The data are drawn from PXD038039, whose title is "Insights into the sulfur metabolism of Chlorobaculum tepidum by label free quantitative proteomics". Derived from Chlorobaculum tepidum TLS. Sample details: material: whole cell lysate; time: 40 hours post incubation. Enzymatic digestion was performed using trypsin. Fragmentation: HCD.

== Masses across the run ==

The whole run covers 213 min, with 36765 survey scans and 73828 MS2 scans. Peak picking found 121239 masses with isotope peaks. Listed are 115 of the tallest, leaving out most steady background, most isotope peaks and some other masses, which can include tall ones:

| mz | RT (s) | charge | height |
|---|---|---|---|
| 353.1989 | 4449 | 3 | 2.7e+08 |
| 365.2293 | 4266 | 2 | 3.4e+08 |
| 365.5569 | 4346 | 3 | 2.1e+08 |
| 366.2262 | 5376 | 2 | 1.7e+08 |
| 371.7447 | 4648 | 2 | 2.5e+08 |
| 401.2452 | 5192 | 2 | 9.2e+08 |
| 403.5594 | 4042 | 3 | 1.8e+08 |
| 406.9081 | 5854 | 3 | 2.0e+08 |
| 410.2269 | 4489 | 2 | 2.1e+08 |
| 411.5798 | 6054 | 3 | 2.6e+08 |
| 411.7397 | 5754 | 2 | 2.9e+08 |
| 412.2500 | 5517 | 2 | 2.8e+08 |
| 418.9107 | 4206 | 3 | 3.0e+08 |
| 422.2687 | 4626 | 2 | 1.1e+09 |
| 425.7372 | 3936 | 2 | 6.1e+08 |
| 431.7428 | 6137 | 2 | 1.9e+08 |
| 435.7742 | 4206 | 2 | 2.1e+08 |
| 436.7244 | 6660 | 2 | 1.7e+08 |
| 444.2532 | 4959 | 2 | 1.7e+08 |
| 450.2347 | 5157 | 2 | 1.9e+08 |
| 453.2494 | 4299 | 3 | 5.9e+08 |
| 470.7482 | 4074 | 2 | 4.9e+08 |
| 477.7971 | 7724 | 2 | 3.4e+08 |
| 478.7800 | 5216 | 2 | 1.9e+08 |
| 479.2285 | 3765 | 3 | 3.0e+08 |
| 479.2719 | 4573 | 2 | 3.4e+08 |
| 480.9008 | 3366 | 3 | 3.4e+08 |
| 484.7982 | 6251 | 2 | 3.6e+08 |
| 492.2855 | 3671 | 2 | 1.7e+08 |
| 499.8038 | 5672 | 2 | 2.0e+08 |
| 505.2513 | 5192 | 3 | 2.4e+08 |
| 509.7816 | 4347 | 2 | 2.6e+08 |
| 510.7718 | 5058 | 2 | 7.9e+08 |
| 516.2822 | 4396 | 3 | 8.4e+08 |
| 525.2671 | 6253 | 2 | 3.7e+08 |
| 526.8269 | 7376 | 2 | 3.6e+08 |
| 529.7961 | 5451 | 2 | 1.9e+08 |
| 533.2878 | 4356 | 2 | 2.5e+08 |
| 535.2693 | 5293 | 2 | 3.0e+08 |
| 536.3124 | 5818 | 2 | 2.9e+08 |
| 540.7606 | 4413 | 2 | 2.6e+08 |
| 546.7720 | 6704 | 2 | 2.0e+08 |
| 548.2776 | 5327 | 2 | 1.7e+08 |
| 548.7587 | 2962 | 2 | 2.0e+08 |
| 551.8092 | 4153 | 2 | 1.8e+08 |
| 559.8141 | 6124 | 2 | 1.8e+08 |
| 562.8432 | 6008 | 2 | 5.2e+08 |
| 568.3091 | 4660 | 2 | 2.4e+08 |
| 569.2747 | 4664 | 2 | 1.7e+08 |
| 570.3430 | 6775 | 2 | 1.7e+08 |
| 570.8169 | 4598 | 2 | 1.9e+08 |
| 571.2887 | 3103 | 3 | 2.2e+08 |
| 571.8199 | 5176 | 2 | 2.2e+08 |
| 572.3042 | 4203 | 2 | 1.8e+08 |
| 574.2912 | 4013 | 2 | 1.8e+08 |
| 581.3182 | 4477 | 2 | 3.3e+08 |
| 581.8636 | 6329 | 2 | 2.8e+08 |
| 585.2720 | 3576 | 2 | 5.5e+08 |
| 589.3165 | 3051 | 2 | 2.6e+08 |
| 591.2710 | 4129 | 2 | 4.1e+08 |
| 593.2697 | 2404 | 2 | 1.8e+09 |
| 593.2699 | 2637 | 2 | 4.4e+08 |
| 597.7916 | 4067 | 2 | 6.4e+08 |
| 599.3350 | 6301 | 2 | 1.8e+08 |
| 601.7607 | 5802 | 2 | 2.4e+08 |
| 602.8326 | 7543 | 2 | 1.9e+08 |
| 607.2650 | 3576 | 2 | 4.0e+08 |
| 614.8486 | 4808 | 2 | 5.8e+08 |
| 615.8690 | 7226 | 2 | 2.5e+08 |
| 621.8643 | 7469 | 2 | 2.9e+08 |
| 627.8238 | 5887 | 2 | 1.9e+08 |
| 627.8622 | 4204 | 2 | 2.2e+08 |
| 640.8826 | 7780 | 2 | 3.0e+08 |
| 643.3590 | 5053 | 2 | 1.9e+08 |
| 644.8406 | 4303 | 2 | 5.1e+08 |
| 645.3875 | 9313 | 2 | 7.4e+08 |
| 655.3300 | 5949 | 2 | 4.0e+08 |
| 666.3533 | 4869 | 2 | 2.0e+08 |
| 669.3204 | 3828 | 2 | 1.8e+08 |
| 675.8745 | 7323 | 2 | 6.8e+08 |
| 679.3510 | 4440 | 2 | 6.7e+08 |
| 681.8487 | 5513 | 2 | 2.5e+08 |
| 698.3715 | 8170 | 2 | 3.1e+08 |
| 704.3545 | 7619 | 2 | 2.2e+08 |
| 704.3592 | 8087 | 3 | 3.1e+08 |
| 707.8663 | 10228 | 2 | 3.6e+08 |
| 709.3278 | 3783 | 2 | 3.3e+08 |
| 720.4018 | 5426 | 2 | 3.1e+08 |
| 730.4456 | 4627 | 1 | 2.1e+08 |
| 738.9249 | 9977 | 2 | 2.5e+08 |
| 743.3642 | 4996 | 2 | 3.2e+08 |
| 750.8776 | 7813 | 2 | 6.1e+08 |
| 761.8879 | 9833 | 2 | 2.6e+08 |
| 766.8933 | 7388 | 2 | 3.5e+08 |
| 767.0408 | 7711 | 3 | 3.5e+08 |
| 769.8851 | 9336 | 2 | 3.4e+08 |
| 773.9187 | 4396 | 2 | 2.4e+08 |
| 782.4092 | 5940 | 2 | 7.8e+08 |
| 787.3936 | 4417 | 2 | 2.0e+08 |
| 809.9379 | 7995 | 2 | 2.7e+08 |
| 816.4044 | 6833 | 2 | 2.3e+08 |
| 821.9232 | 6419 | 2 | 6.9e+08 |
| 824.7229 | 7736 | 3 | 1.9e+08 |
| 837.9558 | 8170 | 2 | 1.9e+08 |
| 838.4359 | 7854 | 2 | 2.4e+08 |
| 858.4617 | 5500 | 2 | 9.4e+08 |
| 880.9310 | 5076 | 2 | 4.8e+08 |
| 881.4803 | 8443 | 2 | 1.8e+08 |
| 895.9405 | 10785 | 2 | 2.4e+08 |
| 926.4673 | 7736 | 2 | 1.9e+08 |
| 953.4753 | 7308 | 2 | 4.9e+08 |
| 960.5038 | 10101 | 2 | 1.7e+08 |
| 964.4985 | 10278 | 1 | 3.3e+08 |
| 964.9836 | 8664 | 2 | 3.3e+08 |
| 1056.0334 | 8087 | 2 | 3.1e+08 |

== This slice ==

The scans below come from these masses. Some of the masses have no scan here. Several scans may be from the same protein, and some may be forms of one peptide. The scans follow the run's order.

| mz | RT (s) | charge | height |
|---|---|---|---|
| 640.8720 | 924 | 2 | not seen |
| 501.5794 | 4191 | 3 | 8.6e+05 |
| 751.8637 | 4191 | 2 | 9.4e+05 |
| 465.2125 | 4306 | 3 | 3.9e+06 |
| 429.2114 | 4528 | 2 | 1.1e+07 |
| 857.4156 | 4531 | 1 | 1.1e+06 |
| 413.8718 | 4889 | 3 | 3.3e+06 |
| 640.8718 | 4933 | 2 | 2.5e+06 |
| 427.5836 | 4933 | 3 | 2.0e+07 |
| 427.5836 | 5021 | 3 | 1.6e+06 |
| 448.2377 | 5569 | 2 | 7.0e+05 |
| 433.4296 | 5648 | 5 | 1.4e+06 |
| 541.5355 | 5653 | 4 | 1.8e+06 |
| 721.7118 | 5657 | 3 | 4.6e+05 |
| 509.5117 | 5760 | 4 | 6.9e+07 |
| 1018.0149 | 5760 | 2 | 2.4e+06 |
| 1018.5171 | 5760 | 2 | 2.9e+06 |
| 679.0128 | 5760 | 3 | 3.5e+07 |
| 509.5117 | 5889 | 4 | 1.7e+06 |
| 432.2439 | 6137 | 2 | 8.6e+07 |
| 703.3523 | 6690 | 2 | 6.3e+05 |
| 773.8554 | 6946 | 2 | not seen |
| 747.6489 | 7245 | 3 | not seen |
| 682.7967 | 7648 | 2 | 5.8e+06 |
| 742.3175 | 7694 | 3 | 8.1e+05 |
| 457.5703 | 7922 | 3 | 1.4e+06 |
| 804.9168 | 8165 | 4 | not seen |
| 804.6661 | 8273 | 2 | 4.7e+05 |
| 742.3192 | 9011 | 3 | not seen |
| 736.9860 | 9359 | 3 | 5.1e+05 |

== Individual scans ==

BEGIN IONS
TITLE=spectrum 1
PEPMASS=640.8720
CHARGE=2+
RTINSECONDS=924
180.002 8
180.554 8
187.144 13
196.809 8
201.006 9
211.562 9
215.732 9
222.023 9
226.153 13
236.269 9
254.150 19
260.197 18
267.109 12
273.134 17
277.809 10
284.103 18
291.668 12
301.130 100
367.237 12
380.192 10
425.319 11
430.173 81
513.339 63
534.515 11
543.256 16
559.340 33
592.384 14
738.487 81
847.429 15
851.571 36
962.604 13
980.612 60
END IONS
Peak labels: y2 (260.197) | y5 (513.339) | y7 (738.487) | y8 (851.571) | y9 (980.612) | y10^2+ (559.340) | b2 (301.130) | b3 (430.173) | b4 (543.256) | y9-H2O (962.604) | a2 (273.134) | int. PK (226.153) | int. PGV (254.150) | int. HE (267.109) | int. PGVL (367.237) | int. HEI (380.192) | int. PKPGVL (592.384)
Putative peptide: YHEIPKPGVLK
Assignment confidence: 99%
From: Sulfite reductase, dissimilatory-type, beta subunit (dsrB-1, Q8KE39)

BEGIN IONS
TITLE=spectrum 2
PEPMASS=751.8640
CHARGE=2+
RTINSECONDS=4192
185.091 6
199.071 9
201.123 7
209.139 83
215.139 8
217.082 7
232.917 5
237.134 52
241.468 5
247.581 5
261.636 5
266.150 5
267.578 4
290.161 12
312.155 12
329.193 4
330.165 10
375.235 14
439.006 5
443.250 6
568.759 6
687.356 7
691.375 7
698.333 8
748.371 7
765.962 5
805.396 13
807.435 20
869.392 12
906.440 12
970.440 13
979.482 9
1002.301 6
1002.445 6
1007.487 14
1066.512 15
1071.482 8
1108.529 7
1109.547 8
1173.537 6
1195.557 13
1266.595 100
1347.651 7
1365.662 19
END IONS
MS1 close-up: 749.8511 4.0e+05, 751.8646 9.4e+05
Peak labels: y3 (375.235) | y6 (807.435) | y8 (979.482) | y9 (1066.512) | y10 (1195.557) | y11 (1266.595) | y12 (1365.662) | b2 (237.134) | y12-H2O (1347.651) | b3-H2O (290.161) | a2 (209.139) | int. ES-H2O (199.071) | int. TV (201.123) | int. TI (215.139) | int. ES (217.082) | int. DTI-H2O (312.155) | int. DTI (330.165)
Putative peptide: HVAESGDTIW[Dioxidation]TVR
Assignment confidence: 85%
From: Sulfite reductase, dissimilatory-type, beta subunit (dsrB-1, Q8KE39)

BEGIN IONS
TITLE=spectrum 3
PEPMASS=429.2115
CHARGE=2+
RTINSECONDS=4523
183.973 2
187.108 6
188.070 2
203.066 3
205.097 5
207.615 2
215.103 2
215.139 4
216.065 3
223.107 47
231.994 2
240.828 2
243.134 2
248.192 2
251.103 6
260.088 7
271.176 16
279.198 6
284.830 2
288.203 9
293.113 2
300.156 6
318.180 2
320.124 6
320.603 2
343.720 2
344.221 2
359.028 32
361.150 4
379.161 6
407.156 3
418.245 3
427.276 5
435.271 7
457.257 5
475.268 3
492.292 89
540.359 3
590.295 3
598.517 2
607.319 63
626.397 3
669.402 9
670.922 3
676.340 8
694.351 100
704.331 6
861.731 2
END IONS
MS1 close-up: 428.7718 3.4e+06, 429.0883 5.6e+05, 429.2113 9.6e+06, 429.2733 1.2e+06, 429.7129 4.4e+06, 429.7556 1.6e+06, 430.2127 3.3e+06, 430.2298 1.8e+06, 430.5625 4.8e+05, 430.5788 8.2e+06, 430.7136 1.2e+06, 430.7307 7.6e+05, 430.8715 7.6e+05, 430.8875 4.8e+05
Peak labels: y2 (288.203) | y3 (435.271) | y4 (492.292) | y5 (607.319) | y6 (694.351) | b2 (251.103) | y2-NH3 (271.176) | y3-NH3 (418.245) | y4-NH3 (475.268) | y5-NH3 (590.295) | y6-H2O (676.340) | a2 (223.107) | int. SD (203.066) | int. GF (205.097) | int. SDG (260.088) | int. GFL (318.180) | int. DGF (320.124) | int. SDGF (407.156)
Putative peptide: YSDGFLR
Assignment confidence: 99%
From: Sulfite reductase, dissimilatory-type, beta subunit (dsrB-1, Q8KE39)

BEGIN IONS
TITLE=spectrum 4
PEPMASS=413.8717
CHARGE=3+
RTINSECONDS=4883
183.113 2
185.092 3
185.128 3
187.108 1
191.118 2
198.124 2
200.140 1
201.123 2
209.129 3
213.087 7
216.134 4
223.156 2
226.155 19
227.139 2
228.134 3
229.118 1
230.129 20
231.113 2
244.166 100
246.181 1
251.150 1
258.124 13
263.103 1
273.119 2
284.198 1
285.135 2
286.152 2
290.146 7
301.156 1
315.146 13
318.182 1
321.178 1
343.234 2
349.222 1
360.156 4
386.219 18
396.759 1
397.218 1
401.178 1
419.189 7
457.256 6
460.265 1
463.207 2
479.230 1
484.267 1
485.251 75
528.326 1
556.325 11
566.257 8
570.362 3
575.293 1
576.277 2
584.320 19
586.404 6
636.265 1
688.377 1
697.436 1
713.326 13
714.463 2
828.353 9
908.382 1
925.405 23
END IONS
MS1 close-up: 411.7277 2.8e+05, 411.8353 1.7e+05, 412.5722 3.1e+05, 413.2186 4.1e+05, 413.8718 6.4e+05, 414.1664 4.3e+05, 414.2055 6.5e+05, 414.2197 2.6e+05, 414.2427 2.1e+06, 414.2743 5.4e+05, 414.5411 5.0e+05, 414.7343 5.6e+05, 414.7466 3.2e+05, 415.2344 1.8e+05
Peak labels: y2 (290.146) | y3 (419.189) | y4 (566.257) | y5 (713.326) | y6 (828.353) | y7 (925.405) | y7^2+ (463.207) | b2 (187.108) | y2-NH3 (273.119) | y3-H2O (401.178) | y7-NH3 (908.382)
Putative peptide: VSKPDFFEDR
Assignment confidence: 99%
From: Coenzyme Q-binding protein COQ10 START domain-containing protein (CT0933, Q8KDW1)

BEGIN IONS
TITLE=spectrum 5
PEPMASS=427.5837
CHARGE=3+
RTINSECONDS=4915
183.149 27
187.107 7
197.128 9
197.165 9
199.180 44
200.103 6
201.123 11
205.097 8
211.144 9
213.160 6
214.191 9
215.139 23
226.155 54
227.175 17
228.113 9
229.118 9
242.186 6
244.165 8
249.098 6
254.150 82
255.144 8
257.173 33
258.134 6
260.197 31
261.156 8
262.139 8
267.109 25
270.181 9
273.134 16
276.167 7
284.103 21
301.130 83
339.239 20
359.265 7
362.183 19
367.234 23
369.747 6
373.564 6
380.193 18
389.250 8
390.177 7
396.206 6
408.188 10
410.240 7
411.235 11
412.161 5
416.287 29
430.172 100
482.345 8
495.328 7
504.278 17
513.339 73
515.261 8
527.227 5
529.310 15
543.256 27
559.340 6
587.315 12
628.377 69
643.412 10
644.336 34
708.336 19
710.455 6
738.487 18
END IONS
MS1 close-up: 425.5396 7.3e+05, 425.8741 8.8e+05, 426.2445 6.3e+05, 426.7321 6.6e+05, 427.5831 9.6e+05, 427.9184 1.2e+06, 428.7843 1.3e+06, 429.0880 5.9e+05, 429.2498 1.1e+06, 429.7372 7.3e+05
Same neutral mass as scan 1, at another charge, but 67 min later. Shared peaks include scan 1's b2, b3, b4, y2, y5, y7 and y10^2+.
Peak labels: y2 (260.197) | y3 (359.265) | y4 (416.287) | y5 (513.339) | y5^2+ (257.173) | y7 (738.487) | y7^2+ (369.747) | y10^2+ (559.340) | b2 (301.130) | b3 (430.172) | b4 (543.256) | y2-H2O (242.186) | b3-H2O (412.161) | a2 (273.134) | a4 (515.261) | int. PGV (254.150) | int. GVL (270.181) | int. IPK (339.239) | int. HEI-H2O (362.183) | int. PGVL (367.234) | int. HEI (380.193)
Putative peptide: YHEIPKPGVLK
Assignment confidence: 99%
From: Sulfite reductase, dissimilatory-type, beta subunit (dsrB-1, Q8KE39)

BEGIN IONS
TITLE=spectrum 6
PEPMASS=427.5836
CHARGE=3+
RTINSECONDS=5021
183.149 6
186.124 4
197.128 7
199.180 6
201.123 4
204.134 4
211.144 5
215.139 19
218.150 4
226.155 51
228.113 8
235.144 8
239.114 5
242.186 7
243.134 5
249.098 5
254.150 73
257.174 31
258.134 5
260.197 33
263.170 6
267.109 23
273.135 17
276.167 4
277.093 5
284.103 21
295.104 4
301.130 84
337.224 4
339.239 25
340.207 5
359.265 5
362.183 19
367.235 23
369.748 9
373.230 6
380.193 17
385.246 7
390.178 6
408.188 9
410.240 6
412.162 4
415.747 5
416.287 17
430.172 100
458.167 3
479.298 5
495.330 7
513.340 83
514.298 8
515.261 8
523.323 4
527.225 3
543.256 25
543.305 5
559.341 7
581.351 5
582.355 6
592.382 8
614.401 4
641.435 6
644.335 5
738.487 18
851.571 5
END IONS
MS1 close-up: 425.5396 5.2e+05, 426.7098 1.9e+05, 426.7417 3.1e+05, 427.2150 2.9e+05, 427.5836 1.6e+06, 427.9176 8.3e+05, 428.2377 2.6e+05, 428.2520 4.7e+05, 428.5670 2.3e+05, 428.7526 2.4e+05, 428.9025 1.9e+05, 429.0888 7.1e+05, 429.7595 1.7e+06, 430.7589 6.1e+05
The same precursor as scan 5, but 2 min later. The peaks in common include scan 5's y2, y3, y4, y5, y5^2+, y7, y7^2+ and y10^2+.
Peak labels: y2 (260.197) | y3 (359.265) | y4 (416.287) | y5 (513.340) | y5^2+ (257.174) | y6 (641.435) | y7 (738.487) | y7^2+ (369.748) | y8 (851.571) | y10^2+ (559.341) | y10^3+ (373.230) | b2 (301.130) | b3 (430.172) | b4 (543.256) | y2-H2O (242.186) | b3-H2O (412.162) | a2 (273.135) | a4 (515.261) | int. IP-CO (183.149) | int. IP (211.144) | int. EI-CO (215.139) | int. PK (226.155) | int. HE-CO (239.114) | int. EI (243.134) | int. HE-H2O (249.098) | int. PGV (254.150) | int. HE (267.109) | int. IPK (339.239) | int. HEI-H2O (362.183) | int. PGVL (367.235) | int. HEI (380.193) | int. PKPGV (479.298) | int. PKPGVL (592.382)
Putative peptide: YHEIPKPGVLK
Assignment confidence: 99%
From: Sulfite reductase, dissimilatory-type, beta subunit (dsrB-1, Q8KE39)

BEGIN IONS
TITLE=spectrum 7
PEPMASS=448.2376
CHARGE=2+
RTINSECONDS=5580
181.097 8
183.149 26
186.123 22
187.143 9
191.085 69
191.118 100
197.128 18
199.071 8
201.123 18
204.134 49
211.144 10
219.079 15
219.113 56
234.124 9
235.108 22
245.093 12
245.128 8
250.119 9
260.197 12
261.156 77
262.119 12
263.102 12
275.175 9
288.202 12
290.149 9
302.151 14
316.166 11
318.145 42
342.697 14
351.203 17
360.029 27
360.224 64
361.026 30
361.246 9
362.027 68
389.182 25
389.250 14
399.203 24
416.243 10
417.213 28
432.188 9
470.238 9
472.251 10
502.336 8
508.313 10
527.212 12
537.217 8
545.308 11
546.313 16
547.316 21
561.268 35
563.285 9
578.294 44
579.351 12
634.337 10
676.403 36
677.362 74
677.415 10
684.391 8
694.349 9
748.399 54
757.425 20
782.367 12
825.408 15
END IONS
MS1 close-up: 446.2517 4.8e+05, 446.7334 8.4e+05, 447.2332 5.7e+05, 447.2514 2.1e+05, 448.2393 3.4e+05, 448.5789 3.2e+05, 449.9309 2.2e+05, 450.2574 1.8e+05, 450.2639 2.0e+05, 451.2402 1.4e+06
Peak labels: y2 (204.134) | y3 (261.156) | y4 (360.224) | y5 (578.294) | y6 (677.362) | y7 (748.399) | b2 (219.113) | y2-H2O (186.123) | y5-NH3 (561.268) | a2 (191.118) | int. AVW[Dioxidation] (389.182) | int. VW[Dioxidation]V (417.213) | int. W[Dioxidation]VGG (432.188)
Putative peptide: FAVW[Dioxidation]VGGK
Assignment confidence: 90%
From: Sulfite reductase, dissimilatory-type, beta subunit (dsrB-1, Q8KE39)

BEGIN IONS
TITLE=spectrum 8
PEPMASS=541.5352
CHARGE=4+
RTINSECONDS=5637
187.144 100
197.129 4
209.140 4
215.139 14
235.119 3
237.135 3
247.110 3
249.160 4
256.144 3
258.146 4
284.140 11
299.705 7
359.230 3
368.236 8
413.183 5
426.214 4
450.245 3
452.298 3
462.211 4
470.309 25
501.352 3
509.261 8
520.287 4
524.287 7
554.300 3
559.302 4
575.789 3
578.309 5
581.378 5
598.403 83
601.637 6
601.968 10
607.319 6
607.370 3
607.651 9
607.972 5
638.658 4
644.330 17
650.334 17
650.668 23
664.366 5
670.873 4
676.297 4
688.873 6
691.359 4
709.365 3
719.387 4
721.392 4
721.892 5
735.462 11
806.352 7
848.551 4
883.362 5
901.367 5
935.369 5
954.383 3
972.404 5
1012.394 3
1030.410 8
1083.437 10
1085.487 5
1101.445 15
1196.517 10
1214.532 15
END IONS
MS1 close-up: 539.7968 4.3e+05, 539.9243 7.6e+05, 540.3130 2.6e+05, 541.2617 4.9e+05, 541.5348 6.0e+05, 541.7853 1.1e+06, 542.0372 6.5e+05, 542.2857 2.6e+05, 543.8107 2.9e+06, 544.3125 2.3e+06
Peak labels: y4 (501.352) | y5 (598.403) | y5^2+ (299.705) | y6 (735.462) | y6^2+ (368.236) | y7 (848.551) | y11^2+ (670.873) | y12^2+ (721.392) | y14^3+ (559.302) | y15^3+ (578.309) | y16^3+ (607.319) | y17^3+ (650.334) | b2 (215.139) | y5-NH3 (581.378) | b2-H2O (197.129) | a2 (187.144) | int. PH (235.119) | int. PVVR (452.298) | y16^3+ isotope (607.651) | y17^3+ isotope (650.668) | y12^2+ isotope (721.892)
Putative peptide: TIESGPHTYEEALHPVVRK
Assignment confidence: 99%
From: Sulfite reductase, dissimilatory-type, beta subunit (dsrB-1, Q8KE39)

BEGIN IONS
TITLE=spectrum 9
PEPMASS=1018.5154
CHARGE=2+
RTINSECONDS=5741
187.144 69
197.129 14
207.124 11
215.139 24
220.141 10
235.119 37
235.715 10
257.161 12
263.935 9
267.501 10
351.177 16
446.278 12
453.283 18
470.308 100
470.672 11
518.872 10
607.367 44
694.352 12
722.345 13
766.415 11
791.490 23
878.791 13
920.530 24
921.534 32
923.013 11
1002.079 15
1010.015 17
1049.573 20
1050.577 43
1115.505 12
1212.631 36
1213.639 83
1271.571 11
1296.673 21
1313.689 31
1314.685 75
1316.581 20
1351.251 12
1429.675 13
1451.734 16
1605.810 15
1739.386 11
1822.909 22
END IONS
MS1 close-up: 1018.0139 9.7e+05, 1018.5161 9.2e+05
Peak labels: y4 (470.308) | y5 (607.367) | y7 (791.490) | y8 (920.530) | y9 (1049.573) | y10 (1212.631) | y11 (1313.689) | b2 (215.139) | b7 (722.345) | b10 (1115.505) | y2-NH3 (257.161) | y4-NH3 (453.283) | b2-H2O (197.129) | a2 (187.144) | a7 (694.352) | int. PH-CO (207.124) | int. PH (235.119) | y8 isotope (921.534) | y9 isotope (1050.577) | y10 isotope (1213.639) | y11 isotope (1314.685)
Putative peptide: TIESGPHTYEEALHPVVR isolated at M+1
Assignment confidence: 90%
From: Sulfite reductase, dissimilatory-type, beta subunit (dsrB-1, Q8KE39)

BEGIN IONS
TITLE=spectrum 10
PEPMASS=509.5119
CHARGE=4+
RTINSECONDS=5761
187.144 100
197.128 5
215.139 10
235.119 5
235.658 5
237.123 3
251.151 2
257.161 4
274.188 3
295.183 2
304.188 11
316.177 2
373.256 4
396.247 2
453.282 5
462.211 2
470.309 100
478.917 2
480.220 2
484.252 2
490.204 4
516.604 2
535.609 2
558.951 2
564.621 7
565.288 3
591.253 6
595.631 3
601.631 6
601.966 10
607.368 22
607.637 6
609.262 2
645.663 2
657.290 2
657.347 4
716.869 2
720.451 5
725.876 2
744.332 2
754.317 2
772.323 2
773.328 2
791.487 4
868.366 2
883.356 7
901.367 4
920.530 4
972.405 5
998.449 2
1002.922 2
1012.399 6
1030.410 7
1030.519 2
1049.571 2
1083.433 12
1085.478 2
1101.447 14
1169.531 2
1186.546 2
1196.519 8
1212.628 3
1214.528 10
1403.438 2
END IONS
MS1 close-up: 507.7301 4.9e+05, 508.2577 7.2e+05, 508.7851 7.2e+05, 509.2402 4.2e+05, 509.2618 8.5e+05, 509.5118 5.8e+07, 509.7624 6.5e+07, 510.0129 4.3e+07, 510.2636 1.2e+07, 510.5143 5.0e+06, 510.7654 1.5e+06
Against scan 8, this peptide measures about 128.09 Da lighter. Shared peaks include scan 8's b2. Shifted by that mass, divided by the ion's charge: scan 8's y4 to 373.256 (y3 here), y5 to 470.309 (y4 here), y5^2+ to 235.658 (y4^2+ here), y6 to 607.368 (y5 here), y6^2+ to 304.188 (y5^2+ here).
Peak labels: y2 (274.188) | y3 (373.256) | y4 (470.309) | y4^2+ (235.658) | y5 (607.368) | y5^2+ (304.188) | y6 (720.451) | y7 (791.487) | y7^2+ (396.247) | y8 (920.530) | y9 (1049.571) | y10 (1212.628) | y11^2+ (657.347) | y12^2+ (725.876) | y12^3+ (484.252) | y13^3+ (516.604) | y14^3+ (535.609) | y15^3+ (564.621) | y16^3+ (607.637) | b2 (215.139) | y2-NH3 (257.161) | y4-NH3 (453.282) | y12-H2O^2+ (716.869) | b2-H2O (197.128) | a2 (187.144) | int. PH (235.119) | int. LH (251.151)
Putative peptide: TIESGPHTYEEALHPVVR
Assignment confidence: 99%
From: Sulfite reductase, dissimilatory-type, beta subunit (dsrB-1, Q8KE39)

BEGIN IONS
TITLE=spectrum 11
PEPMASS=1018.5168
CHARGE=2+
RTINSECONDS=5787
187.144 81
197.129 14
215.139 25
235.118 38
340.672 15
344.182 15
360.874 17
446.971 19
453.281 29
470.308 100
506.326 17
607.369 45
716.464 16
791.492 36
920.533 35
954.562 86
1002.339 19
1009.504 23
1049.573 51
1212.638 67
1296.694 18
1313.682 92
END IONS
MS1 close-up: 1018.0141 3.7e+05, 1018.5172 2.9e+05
Peak labels: y4 (470.308) | y5 (607.369) | y7 (791.492) | y8 (920.533) | y9 (1049.573) | y10 (1212.638) | y11 (1313.682) | b2 (215.139) | b3 (344.182) | y4-NH3 (453.281) | b2-H2O (197.129) | a2 (187.144) | precursor-NH3^2+ (1009.504) | int. PH (235.118)
Putative peptide: TIESGPHTYEEALHPVVR isolated at M+1
Assignment confidence: 99%
From: Sulfite reductase, dissimilatory-type, beta subunit (dsrB-1, Q8KE39)

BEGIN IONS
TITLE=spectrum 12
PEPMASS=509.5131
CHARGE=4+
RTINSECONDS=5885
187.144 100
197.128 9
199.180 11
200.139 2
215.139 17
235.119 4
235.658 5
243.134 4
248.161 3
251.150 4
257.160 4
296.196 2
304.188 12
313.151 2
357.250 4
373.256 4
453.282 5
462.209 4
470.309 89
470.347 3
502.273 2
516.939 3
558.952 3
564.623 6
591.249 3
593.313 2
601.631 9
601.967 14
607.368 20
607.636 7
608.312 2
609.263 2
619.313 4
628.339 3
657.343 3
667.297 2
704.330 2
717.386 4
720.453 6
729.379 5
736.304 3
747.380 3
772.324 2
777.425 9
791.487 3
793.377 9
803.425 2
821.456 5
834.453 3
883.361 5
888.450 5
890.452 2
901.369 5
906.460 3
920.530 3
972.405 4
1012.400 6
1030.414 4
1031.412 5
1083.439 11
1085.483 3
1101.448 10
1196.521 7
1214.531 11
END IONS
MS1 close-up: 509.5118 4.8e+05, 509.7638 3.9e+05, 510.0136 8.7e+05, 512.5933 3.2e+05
Same precursor as scan 10, but 2 min later. The peaks in common include that scan's y5, y5^2+, y6, y7, y8, y11^2+, y15^3+ and y16^3+.
Peak labels: y3 (373.256) | y4 (470.309) | y4^2+ (235.658) | y5 (607.368) | y5^2+ (304.188) | y6 (720.453) | y7 (791.487) | y8 (920.530) | y11^2+ (657.343) | y15^3+ (564.623) | y16^3+ (607.636) | b2 (215.139) | y2-NH3 (257.160) | y4-NH3 (453.282) | b2-H2O (197.128) | b7-H2O (704.330) | a2 (187.144) | int. PH (235.119) | int. IE (243.134) | int. LH (251.150) | int. PVV (296.196)
Putative peptide: TIESGPHTYEEALHPVVR
Assignment confidence: 99%
From: Sulfite reductase, dissimilatory-type, beta subunit (dsrB-1, Q8KE39)

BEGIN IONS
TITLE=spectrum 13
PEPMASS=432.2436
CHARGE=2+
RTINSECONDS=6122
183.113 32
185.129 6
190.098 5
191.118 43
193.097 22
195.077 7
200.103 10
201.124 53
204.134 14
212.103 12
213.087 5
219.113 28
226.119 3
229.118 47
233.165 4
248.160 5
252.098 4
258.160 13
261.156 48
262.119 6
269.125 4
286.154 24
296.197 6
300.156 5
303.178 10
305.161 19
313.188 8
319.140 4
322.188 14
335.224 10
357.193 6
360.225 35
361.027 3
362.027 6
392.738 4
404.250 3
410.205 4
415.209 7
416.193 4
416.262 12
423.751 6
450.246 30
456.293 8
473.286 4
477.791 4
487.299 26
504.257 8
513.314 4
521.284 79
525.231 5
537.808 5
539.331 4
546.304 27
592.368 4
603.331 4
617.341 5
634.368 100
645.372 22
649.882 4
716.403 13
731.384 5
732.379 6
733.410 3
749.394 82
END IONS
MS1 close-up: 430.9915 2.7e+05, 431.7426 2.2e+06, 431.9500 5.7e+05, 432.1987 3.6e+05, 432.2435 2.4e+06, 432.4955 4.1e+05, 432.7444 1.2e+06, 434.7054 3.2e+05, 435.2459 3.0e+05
Against scan 7, this peptide measures about 31.99 Da lighter. Recurring here: that scan's b2, y2, y3 and y4. Shifted by that mass: scan 7's y5 to 546.304, y6 to 645.372, y7 to 716.403.
Peak labels: y2 (204.134) | y3 (261.156) | y4 (360.225) | y5 (546.304) | y6 (645.372) | y7 (716.403) | b2 (219.113) | b4 (504.257) | b5 (603.331) | a2 (191.118) | int. AVW (357.193)
Putative peptide: FAVWVGGK
Assignment confidence: 95%
From: Sulfite reductase, dissimilatory-type, beta subunit (dsrB-1, Q8KE39)
Further peaks fit a co-eluting peptide: LDLAQFR, charge 2, m/z 431.74; its peaks: b2 (229.118) | y2 (322.188) | y3 (450.246) | y4 (521.284) | y5 (634.368) | y6 (749.394)

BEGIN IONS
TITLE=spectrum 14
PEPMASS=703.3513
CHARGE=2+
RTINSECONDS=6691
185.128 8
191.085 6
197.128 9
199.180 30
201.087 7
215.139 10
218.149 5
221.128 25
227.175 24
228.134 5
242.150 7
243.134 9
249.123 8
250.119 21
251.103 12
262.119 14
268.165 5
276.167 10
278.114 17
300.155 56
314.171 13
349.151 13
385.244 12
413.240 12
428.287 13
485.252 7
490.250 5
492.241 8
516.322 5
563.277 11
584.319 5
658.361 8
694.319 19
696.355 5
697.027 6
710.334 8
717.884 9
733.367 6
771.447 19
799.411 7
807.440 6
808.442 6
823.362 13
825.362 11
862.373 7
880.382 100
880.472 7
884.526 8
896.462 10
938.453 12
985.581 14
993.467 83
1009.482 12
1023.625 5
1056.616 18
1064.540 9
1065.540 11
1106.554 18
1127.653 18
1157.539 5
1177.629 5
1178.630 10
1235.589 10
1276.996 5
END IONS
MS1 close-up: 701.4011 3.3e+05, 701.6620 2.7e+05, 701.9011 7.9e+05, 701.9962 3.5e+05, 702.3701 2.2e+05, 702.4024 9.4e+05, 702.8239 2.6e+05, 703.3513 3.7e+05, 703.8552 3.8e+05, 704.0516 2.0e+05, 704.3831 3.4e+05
Peak labels: y2 (276.167) | y4 (492.241) | y5 (563.277) | y6 (694.319) | y7 (823.362) | y8 (880.382) | y9 (993.467) | y10 (1106.554) | y11 (1235.589) | b3 (300.155) | b4 (413.240) | y8-H2O (862.373) | b9-H2O (896.462) | a4 (385.244) | int. IL-CO (199.180) | int. AE (201.087) | int. EI-CO (215.139) | int. IL (227.175) | int. EI (243.134) | int. AEI (314.171)
Putative peptide: VAEILGEMASETR
Assignment confidence: 99%
From: Coenzyme Q-binding protein COQ10 START domain-containing protein (CT0933, Q8KDW1)
Further peaks fit a co-eluting peptide: NYAATIIQQNLR, charge 2, m/z 702.88; its peaks: b2 (278.114) | b3 (349.151) | y5 (658.361) | y6 (771.447) | y7 (884.526) | y8 (985.581) | y9 (1056.616) | y10 (1127.653)

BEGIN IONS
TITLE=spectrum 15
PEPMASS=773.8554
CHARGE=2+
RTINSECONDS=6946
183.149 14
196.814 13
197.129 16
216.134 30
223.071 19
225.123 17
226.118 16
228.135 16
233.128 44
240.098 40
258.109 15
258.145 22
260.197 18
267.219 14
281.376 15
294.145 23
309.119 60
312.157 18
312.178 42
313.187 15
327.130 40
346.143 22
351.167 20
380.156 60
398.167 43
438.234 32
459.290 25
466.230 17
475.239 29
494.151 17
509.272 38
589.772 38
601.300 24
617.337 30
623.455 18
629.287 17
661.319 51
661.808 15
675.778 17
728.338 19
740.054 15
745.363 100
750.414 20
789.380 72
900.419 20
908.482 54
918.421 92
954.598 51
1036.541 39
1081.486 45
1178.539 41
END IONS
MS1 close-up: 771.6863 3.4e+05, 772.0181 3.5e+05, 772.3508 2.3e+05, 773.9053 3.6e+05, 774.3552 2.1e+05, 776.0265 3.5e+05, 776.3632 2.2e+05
Peak labels: y2 (312.178) | y3 (475.239) | y4 (661.319) | y5 (789.380) | y6 (918.421) | y7 (1081.486) | y8 (1178.539) | y8^2+ (589.772) | b2 (225.123) | b3 (312.157) | b5 (466.230) | b6 (629.287) | y6-H2O (900.419) | b3-H2O (294.145) | b4-H2O (351.167) | a2 (197.129) | a5 (438.234) | a6 (601.300) | int. LSG (258.145)
Putative peptide: [Gln->pyro-Glu]-QLSGPYEQWYHR
Assignment confidence: 99%
From: Coenzyme Q-binding protein COQ10 START domain-containing protein (CT0933, Q8KDW1)

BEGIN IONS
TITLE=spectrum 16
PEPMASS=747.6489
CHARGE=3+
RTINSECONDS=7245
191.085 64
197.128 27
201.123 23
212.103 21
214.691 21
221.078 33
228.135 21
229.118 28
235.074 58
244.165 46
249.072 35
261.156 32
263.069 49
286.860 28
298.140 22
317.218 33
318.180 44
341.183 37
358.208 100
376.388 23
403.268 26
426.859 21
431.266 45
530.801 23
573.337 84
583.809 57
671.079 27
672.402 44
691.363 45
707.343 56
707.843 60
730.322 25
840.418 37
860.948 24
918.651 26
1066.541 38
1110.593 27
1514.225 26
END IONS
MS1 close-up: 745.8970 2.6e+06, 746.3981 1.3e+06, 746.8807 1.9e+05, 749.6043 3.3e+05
Peak labels: y2 (261.156) | y3 (358.208) | b2 (235.074) | y3-NH3 (341.183)
Putative peptide: SM[Oxidation]MDTVYNEFKDM[Oxidation]QMPNK
Assignment confidence: 35%
Next best: SM[Oxidation]M[Oxidation]DTVYNEFKDMQMPNK (15%); SM[Oxidation]MDTVYNEFKDMQM[Oxidation]PNK (10%)
Localization is not certain.
From: Sulfite reductase, dissimilatory-type, beta subunit (dsrB-1, Q8KE39), if the peptide is right

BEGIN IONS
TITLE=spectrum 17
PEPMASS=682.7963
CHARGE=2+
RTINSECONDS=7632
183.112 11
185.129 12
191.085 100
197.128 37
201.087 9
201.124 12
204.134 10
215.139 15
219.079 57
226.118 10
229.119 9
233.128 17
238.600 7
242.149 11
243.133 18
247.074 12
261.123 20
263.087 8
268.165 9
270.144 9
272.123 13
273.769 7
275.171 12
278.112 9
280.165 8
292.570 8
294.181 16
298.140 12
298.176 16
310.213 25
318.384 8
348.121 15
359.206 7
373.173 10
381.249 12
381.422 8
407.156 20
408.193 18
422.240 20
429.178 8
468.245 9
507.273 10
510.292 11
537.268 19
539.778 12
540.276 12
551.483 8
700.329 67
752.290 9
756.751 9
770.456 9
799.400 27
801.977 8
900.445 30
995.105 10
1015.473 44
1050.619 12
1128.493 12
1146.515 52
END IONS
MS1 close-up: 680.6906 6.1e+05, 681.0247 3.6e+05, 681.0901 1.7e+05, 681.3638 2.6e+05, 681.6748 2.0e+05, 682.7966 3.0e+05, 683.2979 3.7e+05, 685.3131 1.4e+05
Peak labels: y2 (294.181) | y4 (537.268) | y5 (700.329) | y6 (799.400) | y7 (900.445) | y8 (1015.473) | y9 (1146.515) | b2 (219.079) | y9-H2O (1128.493) | a2 (191.085) | int. TV-H2O (183.112) | int. TV (201.124) | int. MD (247.074) | int. MM (263.087) | int. YN (278.112) | int. MDT (348.121) | int. YNE (407.156)
Putative peptide: SMMDTVYNEFK
Assignment confidence: 99%
From: Sulfite reductase, dissimilatory-type, beta subunit (dsrB-1, Q8KE39)

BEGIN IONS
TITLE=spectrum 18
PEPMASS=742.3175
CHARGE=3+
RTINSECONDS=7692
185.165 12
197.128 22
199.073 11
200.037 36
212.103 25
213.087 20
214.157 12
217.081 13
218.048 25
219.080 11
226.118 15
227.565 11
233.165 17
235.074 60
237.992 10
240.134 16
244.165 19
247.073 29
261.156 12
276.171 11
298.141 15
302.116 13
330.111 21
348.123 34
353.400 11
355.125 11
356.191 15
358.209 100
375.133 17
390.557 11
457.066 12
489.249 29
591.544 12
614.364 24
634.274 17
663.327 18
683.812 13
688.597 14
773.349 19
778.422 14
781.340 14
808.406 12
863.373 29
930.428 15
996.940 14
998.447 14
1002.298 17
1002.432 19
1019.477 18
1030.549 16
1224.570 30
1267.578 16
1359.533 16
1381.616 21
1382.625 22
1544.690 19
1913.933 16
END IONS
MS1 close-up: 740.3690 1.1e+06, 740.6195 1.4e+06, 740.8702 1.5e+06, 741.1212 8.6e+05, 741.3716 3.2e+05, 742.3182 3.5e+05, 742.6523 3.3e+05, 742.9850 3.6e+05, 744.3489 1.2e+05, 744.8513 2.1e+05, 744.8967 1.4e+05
Peak labels: y2 (261.156) | y3 (358.209) | y4 (489.249) | y7 (863.373) | y10 (1267.578) | y11 (1381.616) | y12 (1544.690) | y15^2+ (930.428) | b2 (235.074) | b3-CH4SO (302.116) | int. MDT-H2O (330.111) | int. MDT (348.123) | int. DMQ (375.133) | y11 isotope (1382.625)
Putative peptide: SM[Oxidation]MDTVYNEFKDMQMPNK
Assignment confidence: 85%
Next best: SMM[Oxidation]DTVYNEFKDMQMPNK (10%)
Localization is not certain.
From: Sulfite reductase, dissimilatory-type, beta subunit (dsrB-1, Q8KE39)

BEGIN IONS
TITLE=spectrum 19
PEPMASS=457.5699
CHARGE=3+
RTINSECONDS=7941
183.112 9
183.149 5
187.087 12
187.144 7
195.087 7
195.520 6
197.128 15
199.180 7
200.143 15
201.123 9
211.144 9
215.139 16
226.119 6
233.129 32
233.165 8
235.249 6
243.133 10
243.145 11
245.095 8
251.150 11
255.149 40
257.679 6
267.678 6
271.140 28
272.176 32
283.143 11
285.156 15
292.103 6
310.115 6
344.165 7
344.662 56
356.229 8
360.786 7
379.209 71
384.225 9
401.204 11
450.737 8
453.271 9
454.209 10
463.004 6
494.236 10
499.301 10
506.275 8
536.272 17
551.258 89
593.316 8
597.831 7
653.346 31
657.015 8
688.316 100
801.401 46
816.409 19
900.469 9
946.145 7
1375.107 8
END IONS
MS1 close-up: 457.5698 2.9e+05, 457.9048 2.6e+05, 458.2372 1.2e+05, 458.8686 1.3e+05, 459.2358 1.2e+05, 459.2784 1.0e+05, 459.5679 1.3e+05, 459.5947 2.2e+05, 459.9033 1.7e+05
Peak labels: y3 (379.209) | y4 (494.236) | y5 (551.258) | y6 (688.316) | y6^2+ (344.662) | y7 (801.401) | y7^2+ (401.204) | y8 (900.469) | y8^2+ (450.737) | y10^2+ (536.272) | b4-NH3 (454.209) | a2 (272.176) | int. HG (195.087) | int. LH (251.150) | int. GNV (271.140) | int. LGN (285.156) | int. HGD (310.115) | int. LGNV (384.225)
Putative peptide: WLGNVLHGDFGR
Assignment confidence: 99%
From: Peptide ABC transporter, permease protein (CT1631, Q8KBZ9)

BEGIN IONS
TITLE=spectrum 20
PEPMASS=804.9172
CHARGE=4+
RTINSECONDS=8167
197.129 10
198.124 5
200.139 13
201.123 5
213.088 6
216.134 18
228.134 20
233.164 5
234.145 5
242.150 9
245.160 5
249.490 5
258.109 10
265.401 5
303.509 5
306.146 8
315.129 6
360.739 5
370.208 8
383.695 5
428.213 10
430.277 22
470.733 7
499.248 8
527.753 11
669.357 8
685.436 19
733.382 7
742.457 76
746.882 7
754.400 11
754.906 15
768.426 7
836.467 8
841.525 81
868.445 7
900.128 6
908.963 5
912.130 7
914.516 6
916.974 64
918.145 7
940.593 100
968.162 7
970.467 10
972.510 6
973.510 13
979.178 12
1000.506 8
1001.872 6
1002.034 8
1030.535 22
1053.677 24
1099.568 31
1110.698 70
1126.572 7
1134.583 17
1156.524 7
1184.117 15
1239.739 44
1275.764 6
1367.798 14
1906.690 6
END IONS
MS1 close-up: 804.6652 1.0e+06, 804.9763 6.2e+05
Peak labels: y4 (430.277) | y13^2+ (754.400) | y15^2+ (868.445) | y16^2+ (916.974) | y17^2+ (973.510) | y18^2+ (1030.535) | y20^2+ (1134.583) | y21^2+ (1184.117) | y26^3+ (968.162) | y27^3+ (1000.506) | b2 (216.134) | b2-H2O (198.124) | y13^2+ isotope (754.906)
Putative peptide: SKPSTM[Oxidation]SLVAHNLPNNPPRWPEVTDVVGR isolated at M+2
Assignment confidence: 85%
Next best: SKP[Oxidation]STMSLVAHNLPNNPPRWPEVTDVVGR isolated at M+2 (5%)
Localization is not certain.
From: Sulfite reductase, dissimilatory-type, beta subunit (dsrB-1, Q8KE39)

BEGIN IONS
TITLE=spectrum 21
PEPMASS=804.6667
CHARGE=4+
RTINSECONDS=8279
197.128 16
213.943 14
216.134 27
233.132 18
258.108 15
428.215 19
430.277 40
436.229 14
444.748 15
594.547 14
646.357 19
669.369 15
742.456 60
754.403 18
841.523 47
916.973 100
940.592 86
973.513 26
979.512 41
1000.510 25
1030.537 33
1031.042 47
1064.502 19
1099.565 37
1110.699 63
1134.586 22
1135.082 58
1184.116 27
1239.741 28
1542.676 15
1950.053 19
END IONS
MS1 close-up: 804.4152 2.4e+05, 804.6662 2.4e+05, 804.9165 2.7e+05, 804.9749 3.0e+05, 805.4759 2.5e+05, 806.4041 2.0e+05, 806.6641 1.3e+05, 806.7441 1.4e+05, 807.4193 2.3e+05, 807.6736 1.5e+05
Peak labels: y4 (430.277) | y6 (646.357) | y13^2+ (754.403) | y16^2+ (916.973) | y17^2+ (973.513) | y18^2+ (1030.537) | y20^2+ (1134.586) | y21^2+ (1184.116) | y27^3+ (1000.510) | b2 (216.134) | int. AHNL (436.229) | y18^2+ isotope (1031.042) | y20^2+ isotope (1135.082)
Putative peptide: SKPSTM[Oxidation]SLVAHNLPNNPPRWPEVTDVVGR isolated at M+1
Assignment confidence: 90%
From: Sulfite reductase, dissimilatory-type, beta subunit (dsrB-1, Q8KE39)

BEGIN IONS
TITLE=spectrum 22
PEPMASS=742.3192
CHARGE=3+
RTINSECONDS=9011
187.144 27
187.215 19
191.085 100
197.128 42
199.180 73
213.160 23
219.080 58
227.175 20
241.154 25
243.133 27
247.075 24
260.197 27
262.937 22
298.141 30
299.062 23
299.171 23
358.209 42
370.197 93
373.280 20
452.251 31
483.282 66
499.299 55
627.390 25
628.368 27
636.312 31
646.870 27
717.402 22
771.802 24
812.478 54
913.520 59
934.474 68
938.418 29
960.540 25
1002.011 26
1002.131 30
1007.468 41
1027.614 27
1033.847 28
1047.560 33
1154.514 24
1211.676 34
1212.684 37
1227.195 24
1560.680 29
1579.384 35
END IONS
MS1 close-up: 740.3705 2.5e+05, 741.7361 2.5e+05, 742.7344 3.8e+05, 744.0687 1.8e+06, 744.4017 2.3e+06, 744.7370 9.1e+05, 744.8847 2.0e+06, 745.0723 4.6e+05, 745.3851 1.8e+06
Peak labels: y3 (358.209) | y8 (1007.468) | y12 (1560.680) | y15^2+ (938.418) | b2 (219.080) | a2 (191.085)
Putative peptide: SMMDTVYNEFKDM[Oxidation]QMPNK
Assignment confidence: 60%
Next best: SMMDTVYNEFKDMQM[Oxidation]PNK (25%)
Localization is not certain.
From: Sulfite reductase, dissimilatory-type, beta subunit (dsrB-1, Q8KE39)

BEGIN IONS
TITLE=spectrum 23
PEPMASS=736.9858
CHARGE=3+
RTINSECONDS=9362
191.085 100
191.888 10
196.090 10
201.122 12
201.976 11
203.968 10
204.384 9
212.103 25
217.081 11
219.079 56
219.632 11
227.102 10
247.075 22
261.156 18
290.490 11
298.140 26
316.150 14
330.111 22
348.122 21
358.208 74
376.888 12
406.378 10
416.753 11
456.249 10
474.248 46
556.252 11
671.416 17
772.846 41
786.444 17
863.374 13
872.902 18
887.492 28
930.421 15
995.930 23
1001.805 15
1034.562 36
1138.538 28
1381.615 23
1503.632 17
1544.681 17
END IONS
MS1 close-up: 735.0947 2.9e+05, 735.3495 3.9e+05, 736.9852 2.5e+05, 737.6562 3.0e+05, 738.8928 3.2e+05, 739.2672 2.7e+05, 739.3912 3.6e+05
Against scan 18, this peptide measures about 16.00 Da lighter. Recurring here: scan 18's y2, y3, y7, y11, y12 and y15^2+. Shifted by that mass: that scan's b2 to 219.079.
Peak labels: y2 (261.156) | y3 (358.208) | y7 (863.374) | y9 (1138.538) | y11 (1381.615) | y12 (1544.681) | y12^2+ (772.846) | y14^2+ (872.902) | y15^2+ (930.421) | y16^2+ (995.930) | b2 (219.079) | a2 (191.085) | int. TV (201.122) | int. PN (212.103) | int. DT (217.081) | int. MD (247.075) | int. DTV-H2O (298.140) | int. DTV (316.150) | int. MDT-H2O (330.111) | int. MDT (348.122)
Putative peptide: SMMDTVYNEFKDMQMPNK
Assignment confidence: 99%
From: Sulfite reductase, dissimilatory-type, beta subunit (dsrB-1, Q8KE39)

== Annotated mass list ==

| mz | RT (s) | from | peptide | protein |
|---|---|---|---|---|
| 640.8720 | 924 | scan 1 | YHEIPKPGVLK | dsrB-1 |
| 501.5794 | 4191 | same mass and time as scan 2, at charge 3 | HVAESGDTIW[Dioxidation]TVR | dsrB-1 |
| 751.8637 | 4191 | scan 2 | HVAESGDTIW[Dioxidation]TVR | dsrB-1 |
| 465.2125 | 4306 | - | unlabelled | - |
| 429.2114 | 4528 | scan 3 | YSDGFLR | dsrB-1 |
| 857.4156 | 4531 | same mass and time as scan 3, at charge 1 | YSDGFLR | dsrB-1 |
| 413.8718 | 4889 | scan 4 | VSKPDFFEDR | Coenzyme Q-binding protein COQ10 START domain-containing protein (Q8KDW1) |
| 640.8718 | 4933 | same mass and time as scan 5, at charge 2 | YHEIPKPGVLK | dsrB-1 |
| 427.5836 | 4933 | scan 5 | YHEIPKPGVLK | dsrB-1 |
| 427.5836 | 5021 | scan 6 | YHEIPKPGVLK | dsrB-1 |
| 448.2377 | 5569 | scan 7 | FAVW[Dioxidation]VGGK | dsrB-1 |
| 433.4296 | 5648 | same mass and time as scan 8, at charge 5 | TIESGPHTYEEALHPVVRK | dsrB-1 |
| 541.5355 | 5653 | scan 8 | TIESGPHTYEEALHPVVRK | dsrB-1 |
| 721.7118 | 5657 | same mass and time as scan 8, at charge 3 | TIESGPHTYEEALHPVVRK | dsrB-1 |
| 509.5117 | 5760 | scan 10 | TIESGPHTYEEALHPVVR | dsrB-1 |
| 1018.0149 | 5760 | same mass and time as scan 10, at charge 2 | TIESGPHTYEEALHPVVR | dsrB-1 |
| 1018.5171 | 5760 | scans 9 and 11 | TIESGPHTYEEALHPVVR isolated at M+1 | dsrB-1 |
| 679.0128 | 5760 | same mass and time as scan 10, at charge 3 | TIESGPHTYEEALHPVVR | dsrB-1 |
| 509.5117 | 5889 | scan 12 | TIESGPHTYEEALHPVVR | dsrB-1 |
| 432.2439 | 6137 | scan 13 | FAVWVGGK | dsrB-1 |
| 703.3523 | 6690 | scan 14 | VAEILGEMASETR | Coenzyme Q-binding protein COQ10 START domain-containing protein (Q8KDW1) |
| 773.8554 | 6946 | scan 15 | [Gln->pyro-Glu]-QLSGPYEQWYHR | Coenzyme Q-binding protein COQ10 START domain-containing protein (Q8KDW1) |
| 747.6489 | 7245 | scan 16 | SM[Oxidation]MDTVYNEFKDM[Oxidation]QMPNK (only a guess) | dsrB-1, if the peptide is right |
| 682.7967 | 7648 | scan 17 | SMMDTVYNEFK | dsrB-1 |
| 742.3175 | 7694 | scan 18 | SM[Oxidation]MDTVYNEFKDMQMPNK (site uncertain) | dsrB-1 |
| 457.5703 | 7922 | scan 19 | WLGNVLHGDFGR | Peptide ABC transporter, permease protein (Q8KBZ9) |
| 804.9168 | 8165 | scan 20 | SKPSTM[Oxidation]SLVAHNLPNNPPRWPEVTDVVGR isolated at M+2 (site uncertain) | dsrB-1 |
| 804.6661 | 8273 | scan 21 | SKPSTM[Oxidation]SLVAHNLPNNPPRWPEVTDVVGR isolated at M+1 | dsrB-1 |
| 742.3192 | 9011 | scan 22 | SMMDTVYNEFKDM[Oxidation]QMPNK (site uncertain) | dsrB-1 |
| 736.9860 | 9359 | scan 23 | SMMDTVYNEFKDMQMPNK | dsrB-1 |

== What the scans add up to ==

- Scans 1, 2, 3, 5, 6, 7, 8, 9, 10, 11, 12, 13, 17, 18, 20, 21, 22 and 23: 9 peptides of Sulfite reductase, dissimilatory-type, beta subunit (dsrB-1, Q8KE39). These scans cover residues 10-28, 35-58, 80-86, 149-166, 260-267 and 273-301 of its 359 residues. Scan 16 may belong here too.
- Scans 4, 14 and 15: 3 peptides of Coenzyme Q-binding protein COQ10 START domain-containing protein (CT0933, Q8KDW1). These scans cover residues 77-98 and 147-159 of its 159 residues.